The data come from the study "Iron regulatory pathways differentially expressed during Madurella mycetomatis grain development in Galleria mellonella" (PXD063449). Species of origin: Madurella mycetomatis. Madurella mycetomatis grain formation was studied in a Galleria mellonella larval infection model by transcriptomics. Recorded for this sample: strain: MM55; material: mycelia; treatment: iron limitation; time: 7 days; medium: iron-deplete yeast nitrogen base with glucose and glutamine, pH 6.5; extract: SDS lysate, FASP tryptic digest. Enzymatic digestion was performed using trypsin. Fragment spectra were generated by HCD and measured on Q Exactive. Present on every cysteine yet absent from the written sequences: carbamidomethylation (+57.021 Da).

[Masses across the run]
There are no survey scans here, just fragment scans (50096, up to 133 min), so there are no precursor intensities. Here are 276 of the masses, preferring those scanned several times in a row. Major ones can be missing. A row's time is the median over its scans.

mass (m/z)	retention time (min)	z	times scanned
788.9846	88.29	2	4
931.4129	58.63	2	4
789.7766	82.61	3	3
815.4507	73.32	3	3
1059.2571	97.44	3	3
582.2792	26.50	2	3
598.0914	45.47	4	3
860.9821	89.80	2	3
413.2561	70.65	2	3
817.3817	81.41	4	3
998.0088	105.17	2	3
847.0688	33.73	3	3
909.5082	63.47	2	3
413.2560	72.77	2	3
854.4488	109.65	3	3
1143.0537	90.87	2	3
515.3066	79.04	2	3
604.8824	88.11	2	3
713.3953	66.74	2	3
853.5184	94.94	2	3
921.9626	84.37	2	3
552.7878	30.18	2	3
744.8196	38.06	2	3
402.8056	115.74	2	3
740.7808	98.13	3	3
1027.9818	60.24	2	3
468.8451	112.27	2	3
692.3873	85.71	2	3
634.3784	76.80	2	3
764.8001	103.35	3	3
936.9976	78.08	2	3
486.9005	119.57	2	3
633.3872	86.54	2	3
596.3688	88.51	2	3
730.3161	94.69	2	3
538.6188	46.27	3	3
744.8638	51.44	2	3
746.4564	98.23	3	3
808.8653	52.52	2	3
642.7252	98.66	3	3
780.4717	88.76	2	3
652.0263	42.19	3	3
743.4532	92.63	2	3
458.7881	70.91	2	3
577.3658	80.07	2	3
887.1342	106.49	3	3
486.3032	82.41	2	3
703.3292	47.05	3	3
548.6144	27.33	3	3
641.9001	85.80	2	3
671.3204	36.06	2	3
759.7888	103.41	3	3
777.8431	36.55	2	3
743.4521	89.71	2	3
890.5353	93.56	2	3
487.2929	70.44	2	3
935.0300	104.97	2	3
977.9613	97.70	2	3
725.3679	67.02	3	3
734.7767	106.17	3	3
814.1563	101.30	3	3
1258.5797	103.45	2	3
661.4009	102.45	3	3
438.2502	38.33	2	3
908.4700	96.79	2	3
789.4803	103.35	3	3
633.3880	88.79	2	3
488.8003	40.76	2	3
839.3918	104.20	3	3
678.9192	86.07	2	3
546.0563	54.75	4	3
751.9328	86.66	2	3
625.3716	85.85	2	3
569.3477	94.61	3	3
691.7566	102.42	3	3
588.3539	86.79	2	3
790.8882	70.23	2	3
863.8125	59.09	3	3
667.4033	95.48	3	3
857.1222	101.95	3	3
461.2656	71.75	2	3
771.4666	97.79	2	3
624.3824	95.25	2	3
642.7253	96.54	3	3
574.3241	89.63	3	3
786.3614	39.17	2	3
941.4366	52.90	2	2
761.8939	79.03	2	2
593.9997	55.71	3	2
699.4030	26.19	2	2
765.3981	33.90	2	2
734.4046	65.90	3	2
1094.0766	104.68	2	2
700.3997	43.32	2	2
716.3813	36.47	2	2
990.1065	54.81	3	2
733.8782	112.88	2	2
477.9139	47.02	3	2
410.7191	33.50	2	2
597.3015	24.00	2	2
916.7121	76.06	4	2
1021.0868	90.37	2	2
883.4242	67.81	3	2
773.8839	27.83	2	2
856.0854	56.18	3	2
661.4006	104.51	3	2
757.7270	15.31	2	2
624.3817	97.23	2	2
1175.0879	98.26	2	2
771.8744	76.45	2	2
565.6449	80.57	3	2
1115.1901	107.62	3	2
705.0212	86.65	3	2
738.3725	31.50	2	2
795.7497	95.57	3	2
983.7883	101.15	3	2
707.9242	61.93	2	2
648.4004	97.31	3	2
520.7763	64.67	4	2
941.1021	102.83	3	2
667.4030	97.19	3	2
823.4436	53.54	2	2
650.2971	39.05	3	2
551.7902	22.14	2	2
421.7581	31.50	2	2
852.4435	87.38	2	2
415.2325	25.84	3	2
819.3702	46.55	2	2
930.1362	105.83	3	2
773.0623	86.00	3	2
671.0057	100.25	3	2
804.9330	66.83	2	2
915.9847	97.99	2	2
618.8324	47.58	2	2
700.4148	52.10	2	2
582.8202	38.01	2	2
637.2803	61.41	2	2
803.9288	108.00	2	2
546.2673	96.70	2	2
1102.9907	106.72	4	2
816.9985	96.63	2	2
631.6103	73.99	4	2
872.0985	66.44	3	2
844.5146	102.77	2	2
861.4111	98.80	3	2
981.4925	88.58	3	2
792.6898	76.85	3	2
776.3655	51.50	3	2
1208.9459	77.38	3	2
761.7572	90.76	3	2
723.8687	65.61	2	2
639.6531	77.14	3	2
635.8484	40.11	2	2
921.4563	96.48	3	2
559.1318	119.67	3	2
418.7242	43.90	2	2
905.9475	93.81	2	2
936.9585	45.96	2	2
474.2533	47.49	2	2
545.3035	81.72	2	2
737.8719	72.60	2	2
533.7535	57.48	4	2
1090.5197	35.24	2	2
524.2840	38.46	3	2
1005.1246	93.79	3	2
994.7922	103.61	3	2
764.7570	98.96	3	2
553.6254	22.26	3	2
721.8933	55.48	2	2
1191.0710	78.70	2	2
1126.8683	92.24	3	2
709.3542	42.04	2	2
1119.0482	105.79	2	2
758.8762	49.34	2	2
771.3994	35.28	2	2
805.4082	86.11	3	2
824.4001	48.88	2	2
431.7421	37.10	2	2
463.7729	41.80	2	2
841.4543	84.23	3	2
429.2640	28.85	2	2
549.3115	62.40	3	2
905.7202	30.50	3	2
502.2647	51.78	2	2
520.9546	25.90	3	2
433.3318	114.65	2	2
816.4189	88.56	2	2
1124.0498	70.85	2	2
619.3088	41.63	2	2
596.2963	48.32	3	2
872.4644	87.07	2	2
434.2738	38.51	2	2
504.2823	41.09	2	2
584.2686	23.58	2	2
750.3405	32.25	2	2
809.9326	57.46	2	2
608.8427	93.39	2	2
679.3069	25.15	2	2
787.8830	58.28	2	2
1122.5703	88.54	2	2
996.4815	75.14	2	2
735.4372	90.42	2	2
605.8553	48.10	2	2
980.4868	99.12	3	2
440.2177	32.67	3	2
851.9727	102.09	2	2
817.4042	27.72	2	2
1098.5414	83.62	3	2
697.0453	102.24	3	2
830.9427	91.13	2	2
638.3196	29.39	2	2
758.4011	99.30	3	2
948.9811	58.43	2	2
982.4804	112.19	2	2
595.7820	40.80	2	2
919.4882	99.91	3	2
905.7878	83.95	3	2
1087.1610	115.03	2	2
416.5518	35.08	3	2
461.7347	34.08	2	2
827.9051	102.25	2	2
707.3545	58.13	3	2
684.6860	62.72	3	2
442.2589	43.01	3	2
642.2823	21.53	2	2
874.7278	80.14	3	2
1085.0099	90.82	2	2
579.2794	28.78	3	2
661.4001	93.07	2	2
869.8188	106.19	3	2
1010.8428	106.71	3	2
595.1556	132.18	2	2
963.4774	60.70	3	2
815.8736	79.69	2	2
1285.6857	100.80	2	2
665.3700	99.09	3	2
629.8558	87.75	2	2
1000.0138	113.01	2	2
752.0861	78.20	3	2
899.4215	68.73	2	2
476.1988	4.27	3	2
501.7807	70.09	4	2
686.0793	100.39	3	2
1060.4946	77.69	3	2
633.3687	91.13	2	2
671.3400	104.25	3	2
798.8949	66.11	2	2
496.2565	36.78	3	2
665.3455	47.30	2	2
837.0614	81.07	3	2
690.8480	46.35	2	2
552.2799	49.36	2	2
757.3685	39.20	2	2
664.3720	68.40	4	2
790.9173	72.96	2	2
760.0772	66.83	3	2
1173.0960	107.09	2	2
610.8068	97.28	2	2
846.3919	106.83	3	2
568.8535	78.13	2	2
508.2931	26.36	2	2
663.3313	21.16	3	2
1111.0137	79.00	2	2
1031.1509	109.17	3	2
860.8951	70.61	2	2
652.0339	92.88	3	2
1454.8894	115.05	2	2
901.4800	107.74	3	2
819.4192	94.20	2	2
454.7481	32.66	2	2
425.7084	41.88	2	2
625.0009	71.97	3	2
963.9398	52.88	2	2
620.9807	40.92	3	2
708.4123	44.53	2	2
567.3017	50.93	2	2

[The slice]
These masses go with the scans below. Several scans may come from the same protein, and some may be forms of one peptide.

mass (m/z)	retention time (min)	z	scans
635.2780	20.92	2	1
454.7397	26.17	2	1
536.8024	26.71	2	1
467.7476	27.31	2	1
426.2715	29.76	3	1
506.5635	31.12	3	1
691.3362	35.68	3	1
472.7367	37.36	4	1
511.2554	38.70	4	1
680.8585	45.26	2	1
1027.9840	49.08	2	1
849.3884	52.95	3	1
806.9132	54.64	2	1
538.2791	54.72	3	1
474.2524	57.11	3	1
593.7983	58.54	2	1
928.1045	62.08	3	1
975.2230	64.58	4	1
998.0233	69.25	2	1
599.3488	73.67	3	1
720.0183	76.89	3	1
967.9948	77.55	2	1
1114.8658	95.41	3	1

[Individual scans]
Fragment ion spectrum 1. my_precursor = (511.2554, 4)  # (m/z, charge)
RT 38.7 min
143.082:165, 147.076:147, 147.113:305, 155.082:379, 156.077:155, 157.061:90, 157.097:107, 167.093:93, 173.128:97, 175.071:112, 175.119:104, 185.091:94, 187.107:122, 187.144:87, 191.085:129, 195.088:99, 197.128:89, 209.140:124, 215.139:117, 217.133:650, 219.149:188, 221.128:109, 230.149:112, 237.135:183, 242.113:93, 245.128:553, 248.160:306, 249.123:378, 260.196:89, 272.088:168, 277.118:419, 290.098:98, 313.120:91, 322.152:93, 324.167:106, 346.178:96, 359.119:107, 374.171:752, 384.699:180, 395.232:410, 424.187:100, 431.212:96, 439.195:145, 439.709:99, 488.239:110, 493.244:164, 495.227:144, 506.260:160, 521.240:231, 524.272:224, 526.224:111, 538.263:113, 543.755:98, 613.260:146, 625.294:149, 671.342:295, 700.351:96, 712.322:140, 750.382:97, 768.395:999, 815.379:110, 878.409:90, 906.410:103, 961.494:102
Assigned peaks:
ion	m/z
y1 +K	147.11
y2 +T	248.16
y3 +F	395.23
y4 +E	524.27
y5 +F	671.34
y6 +P	768.40
y6(2+)	384.70
b2 +GP	155.08
b3 +S	242.11
y2-H2O	230.15
y4-H2O	506.26
y6-H2O	750.38
b16-H2O(2+)	815.38
int. SSD-H2O	272.09
int. SSD	290.10
int. SVH	324.17
int. PFE	374.17
int. FEF	424.19
int. HVGH	431.21
int. DSVH	439.20
int. PFEF	521.24
Top candidate: GPSSDSVHVGHTIPFEFTK (confidence 90%)
From: Tryptophan--tRNA ligase, cytoplasmic (MMYC01_203168, A0A175W1R1)

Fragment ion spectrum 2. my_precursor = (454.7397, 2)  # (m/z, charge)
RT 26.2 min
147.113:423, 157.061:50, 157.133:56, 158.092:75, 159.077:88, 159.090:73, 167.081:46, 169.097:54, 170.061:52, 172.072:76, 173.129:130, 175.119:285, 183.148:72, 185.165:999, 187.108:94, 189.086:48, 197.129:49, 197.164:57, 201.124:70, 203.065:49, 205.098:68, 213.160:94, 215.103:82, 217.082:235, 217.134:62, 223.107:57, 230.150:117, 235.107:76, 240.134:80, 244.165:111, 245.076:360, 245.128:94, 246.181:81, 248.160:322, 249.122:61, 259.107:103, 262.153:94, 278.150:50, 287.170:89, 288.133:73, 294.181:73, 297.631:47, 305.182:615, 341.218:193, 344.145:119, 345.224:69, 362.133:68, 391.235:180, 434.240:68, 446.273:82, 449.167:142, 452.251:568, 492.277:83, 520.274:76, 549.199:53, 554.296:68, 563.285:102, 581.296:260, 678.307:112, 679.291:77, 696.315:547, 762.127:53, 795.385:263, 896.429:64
Assigned peaks:
ion	m/z
y1 +K	147.11
y2 +T	248.16
y3 +G	305.18
y4 +F	452.25
y5 +E	581.30
y6 +D	696.32
y7 +V	795.39
b2 +LV	213.16
y2-H2O	230.15
y3-H2O	287.17
y4-H2O	434.24
y5-H2O	563.29
y6-H2O	678.31
y6-NH3	679.29
a2	185.17
int. GT	159.08
int. VD-CO	187.11
int. FG	205.10
int. VD	215.10
int. DE-CO	217.08
int. DE	245.08
int. VDE	344.15
int. DEFG	449.17
Top candidate: LVDEFGTK (confidence 99%)
From: Tryptophan--tRNA ligase, cytoplasmic (MMYC01_203168, A0A175W1R1)

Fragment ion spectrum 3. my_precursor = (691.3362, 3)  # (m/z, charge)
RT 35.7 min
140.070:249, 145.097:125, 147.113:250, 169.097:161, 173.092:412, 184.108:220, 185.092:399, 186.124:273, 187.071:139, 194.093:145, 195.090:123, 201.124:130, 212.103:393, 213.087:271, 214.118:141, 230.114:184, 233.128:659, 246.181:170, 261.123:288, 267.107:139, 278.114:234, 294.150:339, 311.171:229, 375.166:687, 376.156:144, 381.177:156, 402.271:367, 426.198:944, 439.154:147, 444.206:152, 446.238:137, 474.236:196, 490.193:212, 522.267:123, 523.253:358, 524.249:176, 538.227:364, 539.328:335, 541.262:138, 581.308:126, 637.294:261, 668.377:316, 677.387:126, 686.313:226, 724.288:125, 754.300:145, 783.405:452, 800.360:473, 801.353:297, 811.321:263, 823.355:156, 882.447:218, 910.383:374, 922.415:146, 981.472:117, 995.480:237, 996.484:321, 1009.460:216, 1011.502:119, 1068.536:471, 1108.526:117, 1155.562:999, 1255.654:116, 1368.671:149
Assigned peaks:
ion	m/z
y1 +K	147.11
y2 +V	246.18
y4 +GV	402.27
y5 +H	539.33
y6 +E	668.38
y7 +D	783.41
y9 +EV	1011.50
y10 +G	1068.54
y11 +S	1155.56
y13 +NV	1368.67
b2 +QT	230.11
b4 +VD	444.21
b5 +P	541.26
b2-H2O	212.10
b2-NH3	213.09
b3-H2O	311.17
b4-H2O	426.20
b5-H2O	523.25
b6-H2O	686.31
b7-H2O	800.36
b7-NH3	801.35
int. NV-CO	186.12
int. GE	187.07
int. HG	195.09
int. TV	201.12
int. NV	214.12
int. PY-CO	233.13
int. PY	261.12
int. EH	267.11
int. YN	278.11
int. PYN	375.17
int. DEHG	439.15
int. PYNV	474.24
int. DPYN	490.19
Top candidate: QTVDPYNVSGEVDEHGVVK (confidence 99%)
From: Tryptophan--tRNA ligase, cytoplasmic (MMYC01_203168, A0A175W1R1)

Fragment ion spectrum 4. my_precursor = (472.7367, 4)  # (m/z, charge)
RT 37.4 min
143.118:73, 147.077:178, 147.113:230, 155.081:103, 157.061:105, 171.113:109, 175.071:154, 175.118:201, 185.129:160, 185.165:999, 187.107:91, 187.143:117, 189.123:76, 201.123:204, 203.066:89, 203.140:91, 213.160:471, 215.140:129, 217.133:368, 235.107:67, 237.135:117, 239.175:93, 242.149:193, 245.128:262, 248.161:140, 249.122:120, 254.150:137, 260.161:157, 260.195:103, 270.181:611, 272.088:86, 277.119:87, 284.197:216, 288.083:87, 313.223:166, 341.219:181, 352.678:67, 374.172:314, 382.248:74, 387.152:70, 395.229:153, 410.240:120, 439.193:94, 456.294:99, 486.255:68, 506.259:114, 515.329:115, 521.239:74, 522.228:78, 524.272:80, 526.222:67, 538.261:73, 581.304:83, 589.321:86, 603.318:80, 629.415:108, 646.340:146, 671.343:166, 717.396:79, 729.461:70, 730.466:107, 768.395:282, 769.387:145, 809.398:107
Relative to scan 1, this peptide measures about 154.07 Da lighter. Shared peaks include scan 1's y1, y2, y3, y4, y5 and y6.
Assigned peaks:
ion	m/z
y1 +K	147.11
y2 +T	248.16
y3 +F	395.23
y4 +E	524.27
y5 +F	671.34
y6 +P	768.40
b2 +SS	175.07
y4-H2O	506.26
b2-H2O	157.06
b3-H2O	272.09
a2	147.08
Top candidate: SSDSVHVGHTIPFEFTK (confidence 90%)
From: Tryptophan--tRNA ligase, cytoplasmic (MMYC01_203168, A0A175W1R1)

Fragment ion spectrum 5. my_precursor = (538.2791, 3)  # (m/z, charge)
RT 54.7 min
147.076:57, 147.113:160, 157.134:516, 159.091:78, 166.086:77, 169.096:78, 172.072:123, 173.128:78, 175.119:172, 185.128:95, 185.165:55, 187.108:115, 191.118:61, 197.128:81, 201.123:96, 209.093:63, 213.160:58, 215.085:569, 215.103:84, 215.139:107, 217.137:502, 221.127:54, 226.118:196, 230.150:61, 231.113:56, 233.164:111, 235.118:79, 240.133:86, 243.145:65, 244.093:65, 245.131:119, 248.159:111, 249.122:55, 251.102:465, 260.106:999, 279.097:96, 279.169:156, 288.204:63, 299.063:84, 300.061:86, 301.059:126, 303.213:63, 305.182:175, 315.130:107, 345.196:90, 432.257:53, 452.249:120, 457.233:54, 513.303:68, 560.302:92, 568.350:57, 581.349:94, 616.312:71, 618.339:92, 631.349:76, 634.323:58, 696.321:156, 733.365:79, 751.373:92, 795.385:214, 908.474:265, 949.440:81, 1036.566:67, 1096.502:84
Relative to scan 2, this peptide measures about 704.35 Da heavier. Shared peaks include that scan's y1, y2, y3, y4, y6 and y7.
Assigned peaks:
ion	m/z
y1 +K	147.11
y2 +T	248.16
y3 +G	305.18
y4 +F	452.25
y6 +DE	696.32
y7 +V	795.39
y8 +L	908.47
y9 +K	1036.57
b2 +AI	185.13
y2-H2O	230.15
a2	157.13
Top candidate: AIDYNKLVDEFGTK (confidence 99%)
From: Tryptophan--tRNA ligase, cytoplasmic (MMYC01_203168, A0A175W1R1)

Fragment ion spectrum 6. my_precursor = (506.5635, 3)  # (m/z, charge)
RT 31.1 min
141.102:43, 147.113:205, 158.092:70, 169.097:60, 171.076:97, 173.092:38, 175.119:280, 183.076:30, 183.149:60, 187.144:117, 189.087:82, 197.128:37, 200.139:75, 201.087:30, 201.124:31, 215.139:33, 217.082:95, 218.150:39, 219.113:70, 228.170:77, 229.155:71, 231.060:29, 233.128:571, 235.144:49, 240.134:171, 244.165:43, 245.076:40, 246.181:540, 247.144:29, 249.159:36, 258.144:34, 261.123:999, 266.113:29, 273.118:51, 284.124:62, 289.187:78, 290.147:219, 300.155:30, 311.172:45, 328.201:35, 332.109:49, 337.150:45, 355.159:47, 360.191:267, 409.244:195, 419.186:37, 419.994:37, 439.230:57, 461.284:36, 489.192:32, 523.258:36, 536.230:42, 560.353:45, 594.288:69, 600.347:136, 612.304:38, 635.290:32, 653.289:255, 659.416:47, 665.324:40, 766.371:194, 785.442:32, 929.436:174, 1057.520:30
Assigned peaks:
ion	m/z
y1 +R	175.12
y2 +D	290.15
y3 +E	419.19
y5 +FS	653.29
y6 +L	766.37
y7 +Y	929.44
b2 +TD	217.08
b3 +D	332.11
y1-NH3	158.09
y2-NH3	273.12
y4-NH3	489.19
a2	189.09
Top candidate: TDDEKYLFSEDR (confidence 99%)
From: Tryptophan--tRNA ligase, cytoplasmic (MMYC01_203168, A0A175W1R1)

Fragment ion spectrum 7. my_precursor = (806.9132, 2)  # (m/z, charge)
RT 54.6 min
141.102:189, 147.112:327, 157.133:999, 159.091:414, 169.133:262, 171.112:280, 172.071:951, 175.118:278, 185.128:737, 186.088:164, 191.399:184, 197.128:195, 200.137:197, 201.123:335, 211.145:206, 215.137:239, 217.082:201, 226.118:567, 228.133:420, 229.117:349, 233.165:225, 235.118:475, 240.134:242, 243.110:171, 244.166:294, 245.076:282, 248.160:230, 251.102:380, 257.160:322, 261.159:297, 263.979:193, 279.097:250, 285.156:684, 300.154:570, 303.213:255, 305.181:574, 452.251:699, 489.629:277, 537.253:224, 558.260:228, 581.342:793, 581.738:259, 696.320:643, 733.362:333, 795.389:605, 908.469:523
The same neutral mass as scan 5, in a different charge state and at about the same time. Shared peaks include scan 5's b2, y1, y2, y3, y4, y6, y7 and y8.
Assigned peaks:
ion	m/z
y1 +K	147.11
y2 +T	248.16
y3 +G	305.18
y4 +F	452.25
y6 +DE	696.32
y7 +V	795.39
y8 +L	908.47
b2 +AI	185.13
b3 +D	300.15
a2	157.13
Top candidate: AIDYNKLVDEFGTK (confidence 99%)
From: Tryptophan--tRNA ligase, cytoplasmic (MMYC01_203168, A0A175W1R1)

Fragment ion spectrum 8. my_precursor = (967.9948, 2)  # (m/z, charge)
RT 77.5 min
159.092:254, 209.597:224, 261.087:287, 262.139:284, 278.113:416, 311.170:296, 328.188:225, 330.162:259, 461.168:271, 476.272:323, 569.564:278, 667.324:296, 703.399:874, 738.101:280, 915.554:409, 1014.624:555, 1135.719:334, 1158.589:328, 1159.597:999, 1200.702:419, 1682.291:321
Assigned peaks:
ion	m/z
y2 +DK	262.14
y4 +TL	476.27
y7 +GGL	703.40
y9 +IV	915.55
y10 +V	1014.62
y11 +W	1200.70
b2 +YN	278.11
b2-NH3	261.09
b4-NH3	461.17
imm(W)	159.09
Top candidate: YNEAEQWVIVGGLTLDK (confidence 90%)
From: alpha-glucosidase (MMYC01_204892, A0A175VZG2)

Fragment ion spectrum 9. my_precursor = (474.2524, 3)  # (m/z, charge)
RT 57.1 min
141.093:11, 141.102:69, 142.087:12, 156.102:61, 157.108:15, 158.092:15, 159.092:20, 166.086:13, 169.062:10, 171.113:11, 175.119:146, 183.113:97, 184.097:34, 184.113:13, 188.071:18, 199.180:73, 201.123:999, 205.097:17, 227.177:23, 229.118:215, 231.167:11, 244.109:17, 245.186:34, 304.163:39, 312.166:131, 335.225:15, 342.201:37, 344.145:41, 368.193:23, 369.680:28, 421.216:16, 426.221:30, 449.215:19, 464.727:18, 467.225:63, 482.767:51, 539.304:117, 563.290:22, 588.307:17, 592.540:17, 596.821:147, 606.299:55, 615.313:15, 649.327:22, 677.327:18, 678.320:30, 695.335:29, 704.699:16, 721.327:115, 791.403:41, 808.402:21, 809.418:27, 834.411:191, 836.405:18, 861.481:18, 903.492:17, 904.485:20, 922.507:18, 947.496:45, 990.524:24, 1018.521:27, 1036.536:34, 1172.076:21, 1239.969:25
Assigned peaks:
ion	m/z
y1 +R	175.12
y2 +E	304.16
y3 +Y	467.23
y4(2+) +R	312.17
y5(2+) +D	369.68
y6(2+) +L	426.22
y7(2+) +I	482.77
y8(2+) +L	539.30
y9(2+) +D	596.82
b2 +DL	229.12
b3 +D	344.15
y1-H2O	157.11
y1-NH3	158.09
y3-H2O	449.22
y4-NH3	606.30
y5-NH3	721.33
y6-NH3	834.41
y7-NH3	947.50
y9-NH3(2+)	588.31
b10-NH3(2+)	615.31
a2	201.12
int. LI-CO	199.18
int. LI	227.18
int. LDL	342.20
Top candidate: DLDLILDRYER (confidence 99%)
From: Tryptophan--tRNA ligase, cytoplasmic (MMYC01_203168, A0A175W1R1)

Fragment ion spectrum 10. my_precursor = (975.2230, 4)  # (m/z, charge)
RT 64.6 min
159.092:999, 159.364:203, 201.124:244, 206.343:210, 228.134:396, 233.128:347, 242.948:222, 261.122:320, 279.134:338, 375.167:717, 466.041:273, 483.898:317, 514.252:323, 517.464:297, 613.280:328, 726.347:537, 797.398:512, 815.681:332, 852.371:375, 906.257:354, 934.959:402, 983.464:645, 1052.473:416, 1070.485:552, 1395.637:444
Assigned peaks:
ion	m/z
y17(2+)	934.96
b6	613.28
b7 +L	726.35
b8 +A	797.40
b10 +AD	983.46
b11 +S	1070.49
b11-H2O	1052.47
int. NI	228.13
int. PY-CO	233.13
int. PY	261.12
int. PYN	375.17
imm(W)	159.09
Top candidate: AFADHALAADSWQSPYNIAPESGSFKDGQYQATILK (confidence 60%)
From: alpha-glucosidase (MMYC01_204892, A0A175VZG2), if the peptide is right

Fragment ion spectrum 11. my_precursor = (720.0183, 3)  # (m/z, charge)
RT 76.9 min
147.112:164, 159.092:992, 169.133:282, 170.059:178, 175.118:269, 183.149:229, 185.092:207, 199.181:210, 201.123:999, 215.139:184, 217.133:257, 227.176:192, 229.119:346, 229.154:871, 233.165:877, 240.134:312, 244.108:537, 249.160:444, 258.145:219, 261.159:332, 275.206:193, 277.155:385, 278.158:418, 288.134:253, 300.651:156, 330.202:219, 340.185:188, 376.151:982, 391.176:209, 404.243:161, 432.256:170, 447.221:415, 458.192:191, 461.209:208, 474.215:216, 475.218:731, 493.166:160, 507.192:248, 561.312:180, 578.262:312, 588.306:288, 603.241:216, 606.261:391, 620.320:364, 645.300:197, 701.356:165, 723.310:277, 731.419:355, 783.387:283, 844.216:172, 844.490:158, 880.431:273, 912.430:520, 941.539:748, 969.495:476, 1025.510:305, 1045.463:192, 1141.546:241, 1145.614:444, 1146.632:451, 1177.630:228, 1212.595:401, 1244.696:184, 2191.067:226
Assigned peaks:
ion	m/z
y1 +K	147.11
y2 +K	275.21
y3 +E	404.24
y5 +TD	620.32
y6 +Y	783.39
y7 +E	912.43
y8 +I	1025.51
b4	507.19
b5 +V	606.26
a5	578.26
imm(W)	159.09
Top candidate: MPYDVIWLDIEYTDEKK (confidence 99%)
From: alpha-glucosidase (MMYC01_204892, A0A175VZG2)

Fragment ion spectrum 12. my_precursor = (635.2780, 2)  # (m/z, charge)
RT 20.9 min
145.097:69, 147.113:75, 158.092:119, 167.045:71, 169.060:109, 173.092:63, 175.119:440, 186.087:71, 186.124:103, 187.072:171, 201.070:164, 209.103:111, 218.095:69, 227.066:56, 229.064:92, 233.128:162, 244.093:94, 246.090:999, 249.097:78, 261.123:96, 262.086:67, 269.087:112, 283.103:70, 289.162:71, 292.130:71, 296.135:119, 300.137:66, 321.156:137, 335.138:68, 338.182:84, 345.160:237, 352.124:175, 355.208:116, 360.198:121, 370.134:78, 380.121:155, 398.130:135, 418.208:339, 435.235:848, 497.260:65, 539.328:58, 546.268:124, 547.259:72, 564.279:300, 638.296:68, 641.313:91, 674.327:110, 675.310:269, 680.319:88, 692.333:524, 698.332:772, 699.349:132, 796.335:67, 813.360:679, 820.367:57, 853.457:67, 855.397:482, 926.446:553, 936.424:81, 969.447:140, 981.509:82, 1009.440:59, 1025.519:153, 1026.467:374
Assigned peaks:
ion	m/z
y1 +R	175.12
y2 +Y	338.18
y3 +P	435.24
y4 +E	564.28
y5 +Q	692.33
y6 +Y	855.40
y7 +N	969.45
y8 +G	1026.47
b3 +GGE	244.09
y1-NH3	158.09
y2-NH3	321.16
y3-NH3	418.21
y4-H2O	546.27
y4-NH3	547.26
y5-H2O	674.33
y5-NH3	675.31
y8-NH3	1009.44
b4-H2O	283.10
b5-NH3	398.13
int. GE-H2O	169.06
int. GE	187.07
int. PY-CO	233.13
int. PY	261.12
int. YQ	292.13
int. GNY	335.14
Top candidate: GGEGNYQEPYR (confidence 99%)
From: alpha-glucosidase (MMYC01_204892, A0A175VZG2)

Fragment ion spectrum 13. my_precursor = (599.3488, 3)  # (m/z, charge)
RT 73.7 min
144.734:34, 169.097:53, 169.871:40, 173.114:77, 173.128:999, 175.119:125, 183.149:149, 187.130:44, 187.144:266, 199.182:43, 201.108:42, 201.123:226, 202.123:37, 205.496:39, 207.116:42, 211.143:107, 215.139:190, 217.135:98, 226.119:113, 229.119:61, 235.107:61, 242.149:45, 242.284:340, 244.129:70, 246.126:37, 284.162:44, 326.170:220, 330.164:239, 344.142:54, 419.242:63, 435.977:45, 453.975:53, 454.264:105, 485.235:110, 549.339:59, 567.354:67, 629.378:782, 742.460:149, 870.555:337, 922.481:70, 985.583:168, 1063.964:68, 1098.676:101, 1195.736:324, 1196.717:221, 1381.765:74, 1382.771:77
Assigned peaks:
ion	m/z
y1 +R	175.12
y3 +LM	419.24
y5 +PL	629.38
y6 +I	742.46
y7 +K	870.56
y8 +D	985.58
y9 +L	1098.68
y10 +P	1195.74
y12 +DA	1381.77
b2 +TV	201.12
b3-H2O	284.16
a2	173.13
int. AP	169.10
int. PL-CO	183.15
int. TL-CO	187.14
int. PL	211.14
int. TL	215.14
int. LD	229.12
int. DK	244.13
int. PLD	326.17
int. TLD	330.16
int. PLDK	454.26
y12 13C	1382.77
Top candidate: TVTLDAPLDKIPLLMR (confidence 99%)
From: alpha-glucosidase (MMYC01_204892, A0A175VZG2)

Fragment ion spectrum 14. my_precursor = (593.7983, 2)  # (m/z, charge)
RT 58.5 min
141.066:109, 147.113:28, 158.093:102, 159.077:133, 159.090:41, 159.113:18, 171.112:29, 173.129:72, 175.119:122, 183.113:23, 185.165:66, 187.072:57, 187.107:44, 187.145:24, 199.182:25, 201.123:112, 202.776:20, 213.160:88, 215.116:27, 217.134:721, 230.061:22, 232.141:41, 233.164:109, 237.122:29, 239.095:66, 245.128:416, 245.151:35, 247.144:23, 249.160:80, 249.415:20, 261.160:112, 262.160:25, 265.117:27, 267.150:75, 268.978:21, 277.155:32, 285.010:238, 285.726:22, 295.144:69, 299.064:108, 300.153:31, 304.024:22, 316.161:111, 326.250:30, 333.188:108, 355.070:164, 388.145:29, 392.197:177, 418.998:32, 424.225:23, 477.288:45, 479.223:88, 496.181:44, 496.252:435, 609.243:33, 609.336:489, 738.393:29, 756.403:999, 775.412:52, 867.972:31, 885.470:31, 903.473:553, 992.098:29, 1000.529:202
Assigned peaks:
ion	m/z
y1 +R	175.12
y2 +G	232.14
y3 +T	333.19
y4 +Y	496.25
y5 +L	609.34
y6 +F	756.40
y7 +F	903.47
y8 +P	1000.53
b2 +GE	187.07
y1-NH3	158.09
y2-NH3	215.12
y3-NH3	316.16
y4-NH3	479.22
y6-H2O	738.39
y7-H2O	885.47
a2	159.08
int. PF-CO	217.13
int. FL-CO	233.16
int. YT-CO	237.12
int. PF	245.13
int. LY-CO	249.16
int. FL	261.16
int. YT	265.12
int. FF-CO	267.15
int. LY	277.16
int. FF	295.14
int. PFF	392.20
int. FLY	424.23
Top candidate: GEPFFLYTGR (confidence 99%)
From: Tryptophan--tRNA ligase, cytoplasmic (MMYC01_203168, A0A175W1R1)

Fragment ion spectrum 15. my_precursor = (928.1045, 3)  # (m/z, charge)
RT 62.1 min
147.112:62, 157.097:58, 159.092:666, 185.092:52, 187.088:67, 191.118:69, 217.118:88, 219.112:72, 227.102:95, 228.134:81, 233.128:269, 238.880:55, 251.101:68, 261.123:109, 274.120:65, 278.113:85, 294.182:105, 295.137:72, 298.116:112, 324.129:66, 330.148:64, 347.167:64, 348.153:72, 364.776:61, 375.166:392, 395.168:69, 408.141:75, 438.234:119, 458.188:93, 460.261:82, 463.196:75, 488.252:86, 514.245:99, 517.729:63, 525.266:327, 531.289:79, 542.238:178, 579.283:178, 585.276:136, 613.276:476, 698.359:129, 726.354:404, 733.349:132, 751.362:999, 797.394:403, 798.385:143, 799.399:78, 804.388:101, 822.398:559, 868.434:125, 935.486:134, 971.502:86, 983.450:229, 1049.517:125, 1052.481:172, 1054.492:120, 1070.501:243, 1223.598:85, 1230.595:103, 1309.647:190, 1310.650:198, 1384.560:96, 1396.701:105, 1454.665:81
Assigned peaks:
ion	m/z
y1 +K	147.11
y2 +F	294.18
y4 +GS	438.23
y5 +S	525.27
y7 +PE	751.36
y8 +A	822.40
y9 +I	935.49
y10 +N	1049.52
y12 +PY	1309.65
y13 +S	1396.70
b2 +AF	219.11
b5 +ADH	542.24
b6 +A	613.28
b7 +L	726.35
b8 +A	797.39
b9 +A	868.43
b10 +D	983.45
b11 +S	1070.50
y7-H2O	733.35
y8-H2O	804.39
b11-H2O	1052.48
a2	191.12
a5	514.25
a6	585.28
a7	698.36
int. SP-CO	157.10
int. SP	185.09
int. PE	227.10
int. NI	228.13
int. PY-CO	233.13
int. PY	261.12
int. SW	274.12
int. YN	278.11
int. ADH	324.13
int. SPY	348.15
int. PYN	375.17
int. ADHA	395.17
int. PESGS	458.19
int. PYNI	488.25
imm(W)	159.09
y12 13C	1310.65
Top candidate: AFADHALAADSWQSPYNIAPESGSFK at M+2 (confidence 99%)
From: alpha-glucosidase (MMYC01_204892, A0A175VZG2)

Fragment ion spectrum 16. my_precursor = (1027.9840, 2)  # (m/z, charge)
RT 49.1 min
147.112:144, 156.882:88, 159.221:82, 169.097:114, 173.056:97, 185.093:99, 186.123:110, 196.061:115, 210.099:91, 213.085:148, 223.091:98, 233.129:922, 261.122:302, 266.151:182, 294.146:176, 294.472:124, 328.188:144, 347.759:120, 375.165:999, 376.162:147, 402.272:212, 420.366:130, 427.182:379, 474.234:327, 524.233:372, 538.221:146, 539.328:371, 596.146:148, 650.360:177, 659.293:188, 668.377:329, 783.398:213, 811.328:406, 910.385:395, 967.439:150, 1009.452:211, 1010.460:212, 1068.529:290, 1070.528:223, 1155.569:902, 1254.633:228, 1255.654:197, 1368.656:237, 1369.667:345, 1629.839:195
Against scan 3, this peptide measures about 17.03 Da lighter. Recurring here: that scan's y1, y4, y5, y6, y7, y10, y11 and y13. Shifted by that mass: that scan's b2 to 213.09, b4 to 427.18, b5 to 524.23.
Assigned peaks:
ion	m/z
y1 +K	147.11
y4 +GVV	402.27
y5 +H	539.33
y6 +E	668.38
y7 +D	783.40
y10 +GEV	1068.53
y11 +S	1155.57
y12 +V	1254.63
y13 +N	1368.66
b2 +[-17.0265]-QT	213.09
b4 +VD	427.18
b5 +P	524.23
y6-H2O	650.36
b2-NH3	196.06
b3-H2O	294.15
a2	185.09
int. PYN	375.17
int. PYNV	474.23
y13 13C	1369.67
Top candidate: [-17.0265]-QTVDPYNVSGEVDEHGVVK (confidence 99%)
From: Tryptophan--tRNA ligase, cytoplasmic (MMYC01_203168, A0A175W1R1)

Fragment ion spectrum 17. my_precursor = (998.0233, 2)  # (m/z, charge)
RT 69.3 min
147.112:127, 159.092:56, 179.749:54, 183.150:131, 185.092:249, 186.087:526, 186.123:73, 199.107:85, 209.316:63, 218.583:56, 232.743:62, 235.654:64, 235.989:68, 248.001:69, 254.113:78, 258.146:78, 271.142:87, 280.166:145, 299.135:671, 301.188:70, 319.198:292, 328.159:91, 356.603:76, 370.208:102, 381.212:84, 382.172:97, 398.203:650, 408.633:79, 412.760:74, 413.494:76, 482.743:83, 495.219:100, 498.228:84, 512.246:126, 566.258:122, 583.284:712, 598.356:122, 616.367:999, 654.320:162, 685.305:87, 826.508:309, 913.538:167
Assigned peaks:
ion	m/z
y1 +K	147.11
y3 +TA	319.20
y6 +PTV	616.37
y8 +PI	826.51
y9 +S	913.54
b2 +[+42.0106]-AA	185.09
b3 +N	299.14
b4 +V	398.20
b5 +N	512.25
b6 +A	583.28
b7 +A	654.32
y3-H2O	301.19
y6-H2O	598.36
b5-NH3	495.22
b6-NH3	566.26
a3	271.14
a4	370.21
int. AN	186.09
int. PT	199.11
int. NVN	328.16
Top candidate: [+42.0106]-AANVNAAALDESPIPTVTAK (confidence 99%)
From: Tryptophan--tRNA ligase, cytoplasmic (MMYC01_203168, A0A175W1R1)

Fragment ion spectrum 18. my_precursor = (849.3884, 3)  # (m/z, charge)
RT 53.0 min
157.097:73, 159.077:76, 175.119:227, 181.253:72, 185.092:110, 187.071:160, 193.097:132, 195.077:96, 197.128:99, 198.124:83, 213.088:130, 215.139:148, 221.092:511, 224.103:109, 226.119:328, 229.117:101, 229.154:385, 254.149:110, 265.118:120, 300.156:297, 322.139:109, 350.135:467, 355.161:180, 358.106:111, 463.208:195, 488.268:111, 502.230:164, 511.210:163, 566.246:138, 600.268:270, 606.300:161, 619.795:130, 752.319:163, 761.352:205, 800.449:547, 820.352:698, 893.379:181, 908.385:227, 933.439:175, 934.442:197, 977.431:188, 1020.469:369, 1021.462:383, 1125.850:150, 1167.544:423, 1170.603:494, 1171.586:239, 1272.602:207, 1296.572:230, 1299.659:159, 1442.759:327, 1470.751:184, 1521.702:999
Assigned peaks:
ion	m/z
y1 +R	175.12
y3 +QC	463.21
y4 +H	600.27
y6 +GY	820.35
y7 +I	933.44
y8 +S	1020.47
y9 +F	1167.54
y10 +E	1296.57
y12 +PQ	1521.70
y12(2+)	761.35
b2 +YG	221.09
b3 +E	350.14
y8-NH3(2+)	502.23
a2	193.10
a3	322.14
int. TG	159.08
int. GE	187.07
int. LT-H2O	197.13
int. PQ-CO	198.12
int. LT	215.14
int. PQ	226.12
int. GEL	300.16
int. PQE	355.16
y7 13C	934.44
Top candidate: YGELTGTTAMPQEFSIGYHQCR (confidence 99%)
From: alpha-glucosidase (MMYC01_204892, A0A175VZG2)

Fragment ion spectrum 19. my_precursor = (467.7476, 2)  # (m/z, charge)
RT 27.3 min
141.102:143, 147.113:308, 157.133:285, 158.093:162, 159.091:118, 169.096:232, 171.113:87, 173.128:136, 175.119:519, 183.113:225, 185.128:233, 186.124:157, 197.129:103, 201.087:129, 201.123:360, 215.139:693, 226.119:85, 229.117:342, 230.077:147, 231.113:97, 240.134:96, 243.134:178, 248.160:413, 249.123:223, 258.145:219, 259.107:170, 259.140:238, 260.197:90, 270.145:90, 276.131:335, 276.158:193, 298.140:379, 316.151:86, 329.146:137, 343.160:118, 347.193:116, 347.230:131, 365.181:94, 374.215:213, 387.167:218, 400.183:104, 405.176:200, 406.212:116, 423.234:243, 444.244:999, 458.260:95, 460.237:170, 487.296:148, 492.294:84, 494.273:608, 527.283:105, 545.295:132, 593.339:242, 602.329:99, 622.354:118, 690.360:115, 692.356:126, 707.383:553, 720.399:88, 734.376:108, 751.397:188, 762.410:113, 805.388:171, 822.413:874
Assigned peaks:
ion	m/z
y1 +K	147.11
y2 +E	276.16
y3 +A	347.19
y4 +P	444.24
y5 +T	545.30
y6 +F	692.36
b2 +LE	243.13
y2-H2O	258.15
y5-H2O	527.28
a2	215.14
int. TPA	270.15
int. PAE	298.14
Top candidate: LEFTPAEK (confidence 99%)
From: alpha-glucosidase (MMYC01_204892, A0A175VZG2)

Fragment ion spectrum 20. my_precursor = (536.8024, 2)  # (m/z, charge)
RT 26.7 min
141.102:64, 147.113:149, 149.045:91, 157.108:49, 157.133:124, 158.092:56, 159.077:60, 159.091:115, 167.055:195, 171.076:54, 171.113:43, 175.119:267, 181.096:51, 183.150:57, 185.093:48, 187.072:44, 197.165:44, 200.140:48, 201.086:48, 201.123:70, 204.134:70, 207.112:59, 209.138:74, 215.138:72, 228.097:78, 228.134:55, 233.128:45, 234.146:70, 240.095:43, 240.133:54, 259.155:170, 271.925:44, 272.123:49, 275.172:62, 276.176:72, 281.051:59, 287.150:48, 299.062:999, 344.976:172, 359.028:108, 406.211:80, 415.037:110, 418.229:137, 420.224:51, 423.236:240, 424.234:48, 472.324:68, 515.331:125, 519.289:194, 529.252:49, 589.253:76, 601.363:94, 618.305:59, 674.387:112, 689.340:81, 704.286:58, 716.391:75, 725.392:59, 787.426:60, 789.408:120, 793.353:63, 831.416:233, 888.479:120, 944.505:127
Assigned peaks:
ion	m/z
y1 +R	175.12
y4 +LLA	472.32
y5 +E	601.36
y6 +D	716.39
y7 +D	831.42
y8 +I	944.51
y1-H2O	157.11
y1-NH3	158.09
Top candidate: KIDDELLAR (confidence 90%)
From: Tryptophan--tRNA ligase, cytoplasmic (MMYC01_203168, A0A175W1R1)

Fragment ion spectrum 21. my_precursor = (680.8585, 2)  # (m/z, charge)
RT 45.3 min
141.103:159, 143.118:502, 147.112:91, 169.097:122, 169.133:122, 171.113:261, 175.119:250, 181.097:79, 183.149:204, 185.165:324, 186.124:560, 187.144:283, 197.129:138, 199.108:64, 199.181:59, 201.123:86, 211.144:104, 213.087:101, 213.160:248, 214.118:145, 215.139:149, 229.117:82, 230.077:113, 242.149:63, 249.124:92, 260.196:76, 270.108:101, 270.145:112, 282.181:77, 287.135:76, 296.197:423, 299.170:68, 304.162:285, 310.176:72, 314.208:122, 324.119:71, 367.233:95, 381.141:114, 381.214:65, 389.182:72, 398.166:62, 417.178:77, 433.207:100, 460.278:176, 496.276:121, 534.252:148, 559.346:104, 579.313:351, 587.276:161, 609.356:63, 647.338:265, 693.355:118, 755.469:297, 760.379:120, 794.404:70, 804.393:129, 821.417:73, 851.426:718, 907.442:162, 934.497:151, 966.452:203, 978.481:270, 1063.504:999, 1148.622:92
Assigned peaks:
ion	m/z
y1 +K	147.11
y2 +L	260.20
y4 +AE	460.28
y5 +V	559.35
y7 +PV	755.47
b2 +NV	214.12
a2	186.12
Top candidate: NVDNYPVVAELK (confidence 90%)
From: alpha-glucosidase (MMYC01_204892, A0A175VZG2)
Probable co-eluting peptide: LVTIIQNPTAYK [z=2] - b2 213.16, y2 310.18, b3 314.21, y3 381.21, y5 579.31, y6 693.36, y7 821.42, y8 934.50

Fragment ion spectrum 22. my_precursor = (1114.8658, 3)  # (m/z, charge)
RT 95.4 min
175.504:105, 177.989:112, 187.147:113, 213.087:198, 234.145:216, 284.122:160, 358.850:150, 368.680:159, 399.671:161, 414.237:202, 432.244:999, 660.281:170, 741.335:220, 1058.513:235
Assigned peaks:
ion	m/z
y2 +SK	234.15
y4 +PT	432.24
b6	660.28
b9 +VWI	1058.51
y4-H2O	414.24
b7-H2O	741.34
int. PD	213.09
int. PDA	284.12
Top candidate: DKETADVWIPDAEVYYDYFTYQVVPTSK (confidence 60%)
From: alpha-glucosidase (MMYC01_204892, A0A175VZG2), if the peptide is right

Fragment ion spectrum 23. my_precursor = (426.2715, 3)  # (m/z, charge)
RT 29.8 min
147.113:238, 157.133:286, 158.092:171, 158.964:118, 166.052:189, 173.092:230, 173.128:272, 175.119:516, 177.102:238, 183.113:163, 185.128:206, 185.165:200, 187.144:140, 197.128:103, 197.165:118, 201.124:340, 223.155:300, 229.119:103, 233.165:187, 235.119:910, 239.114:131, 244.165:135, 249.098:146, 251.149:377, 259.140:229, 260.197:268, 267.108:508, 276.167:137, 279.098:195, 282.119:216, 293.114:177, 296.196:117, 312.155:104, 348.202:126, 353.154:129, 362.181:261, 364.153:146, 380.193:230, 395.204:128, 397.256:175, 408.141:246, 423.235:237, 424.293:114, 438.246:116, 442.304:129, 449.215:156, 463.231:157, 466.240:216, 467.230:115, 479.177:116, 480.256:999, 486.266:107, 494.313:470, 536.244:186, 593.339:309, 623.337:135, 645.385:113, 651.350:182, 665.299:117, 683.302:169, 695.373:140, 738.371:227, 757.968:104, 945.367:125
Assigned peaks:
ion	m/z
y1 +K	147.11
y2 +I	260.20
y3 +H	397.26
y4 +P	494.31
b4	442.30
b4-H2O	424.29
Top candidate: KLVTIIDPHIK (confidence 90%)
From: alpha-glucosidase (MMYC01_204892, A0A175VZG2)
Probable co-eluting peptide: HELSSELGFTR [z=3] - y1 175.12, b2 267.11, y2 276.17, b3 380.19, y3 423.24, y4 480.26, y5 593.34, b6 683.30

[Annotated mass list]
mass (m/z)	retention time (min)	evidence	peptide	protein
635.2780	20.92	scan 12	GGEGNYQEPYR	alpha-glucosidase (A0A175VZG2)
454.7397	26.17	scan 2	LVDEFGTK	Tryptophan--tRNA ligase, cytoplasmic (A0A175W1R1)
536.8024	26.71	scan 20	KIDDELLAR	Tryptophan--tRNA ligase, cytoplasmic (A0A175W1R1)
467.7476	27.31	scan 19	LEFTPAEK	alpha-glucosidase (A0A175VZG2)
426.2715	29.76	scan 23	KLVTIIDPHIK	alpha-glucosidase (A0A175VZG2)
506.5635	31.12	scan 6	TDDEKYLFSEDR	Tryptophan--tRNA ligase, cytoplasmic (A0A175W1R1)
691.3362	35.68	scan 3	QTVDPYNVSGEVDEHGVVK	Tryptophan--tRNA ligase, cytoplasmic (A0A175W1R1)
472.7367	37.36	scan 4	SSDSVHVGHTIPFEFTK	Tryptophan--tRNA ligase, cytoplasmic (A0A175W1R1)
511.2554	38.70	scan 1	GPSSDSVHVGHTIPFEFTK	Tryptophan--tRNA ligase, cytoplasmic (A0A175W1R1)
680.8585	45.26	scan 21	NVDNYPVVAELK	alpha-glucosidase (A0A175VZG2)
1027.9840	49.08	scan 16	[-17.0265]-QTVDPYNVSGEVDEHGVVK	Tryptophan--tRNA ligase, cytoplasmic (A0A175W1R1)
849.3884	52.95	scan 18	YGELTGTTAMPQEFSIGYHQCR	alpha-glucosidase (A0A175VZG2)
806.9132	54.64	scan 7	AIDYNKLVDEFGTK	Tryptophan--tRNA ligase, cytoplasmic (A0A175W1R1)
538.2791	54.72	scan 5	AIDYNKLVDEFGTK	Tryptophan--tRNA ligase, cytoplasmic (A0A175W1R1)
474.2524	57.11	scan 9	DLDLILDRYER	Tryptophan--tRNA ligase, cytoplasmic (A0A175W1R1)
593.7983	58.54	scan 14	GEPFFLYTGR	Tryptophan--tRNA ligase, cytoplasmic (A0A175W1R1)
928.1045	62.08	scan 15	AFADHALAADSWQSPYNIAPESGSFK at M+2	alpha-glucosidase (A0A175VZG2)
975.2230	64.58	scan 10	AFADHALAADSWQSPYNIAPESGSFKDGQYQATILK (uncertain)	alpha-glucosidase (A0A175VZG2), if the peptide is right
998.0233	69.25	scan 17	[+42.0106]-AANVNAAALDESPIPTVTAK	Tryptophan--tRNA ligase, cytoplasmic (A0A175W1R1)
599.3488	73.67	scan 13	TVTLDAPLDKIPLLMR	alpha-glucosidase (A0A175VZG2)
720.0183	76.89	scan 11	MPYDVIWLDIEYTDEKK	alpha-glucosidase (A0A175VZG2)
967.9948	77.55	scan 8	YNEAEQWVIVGGLTLDK	alpha-glucosidase (A0A175VZG2)
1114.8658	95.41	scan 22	DKETADVWIPDAEVYYDYFTYQVVPTSK (uncertain)	alpha-glucosidase (A0A175VZG2), if the peptide is right

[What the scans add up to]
- Scans 1, 2, 3, 4, 5, 6, 7, 9, 14, 16, 17 and 20: 10 peptides of Tryptophan--tRNA ligase, cytoplasmic (MMYC01_203168, A0A175W1R1). These scans cover residues 2-21, 25-66, 89-128 and 143-154 of its 487 residues.
- Scans 8, 11, 12, 13, 15, 18, 19, 21 and 23: 9 peptides of alpha-glucosidase (MMYC01_204892, A0A175VZG2). These scans cover residues 50-75, 135-151, 297-307, 402-423, 444-460, 485-507, 816-831 and 958-965 of its 989 residues. Scans 10 and 22 may belong here too.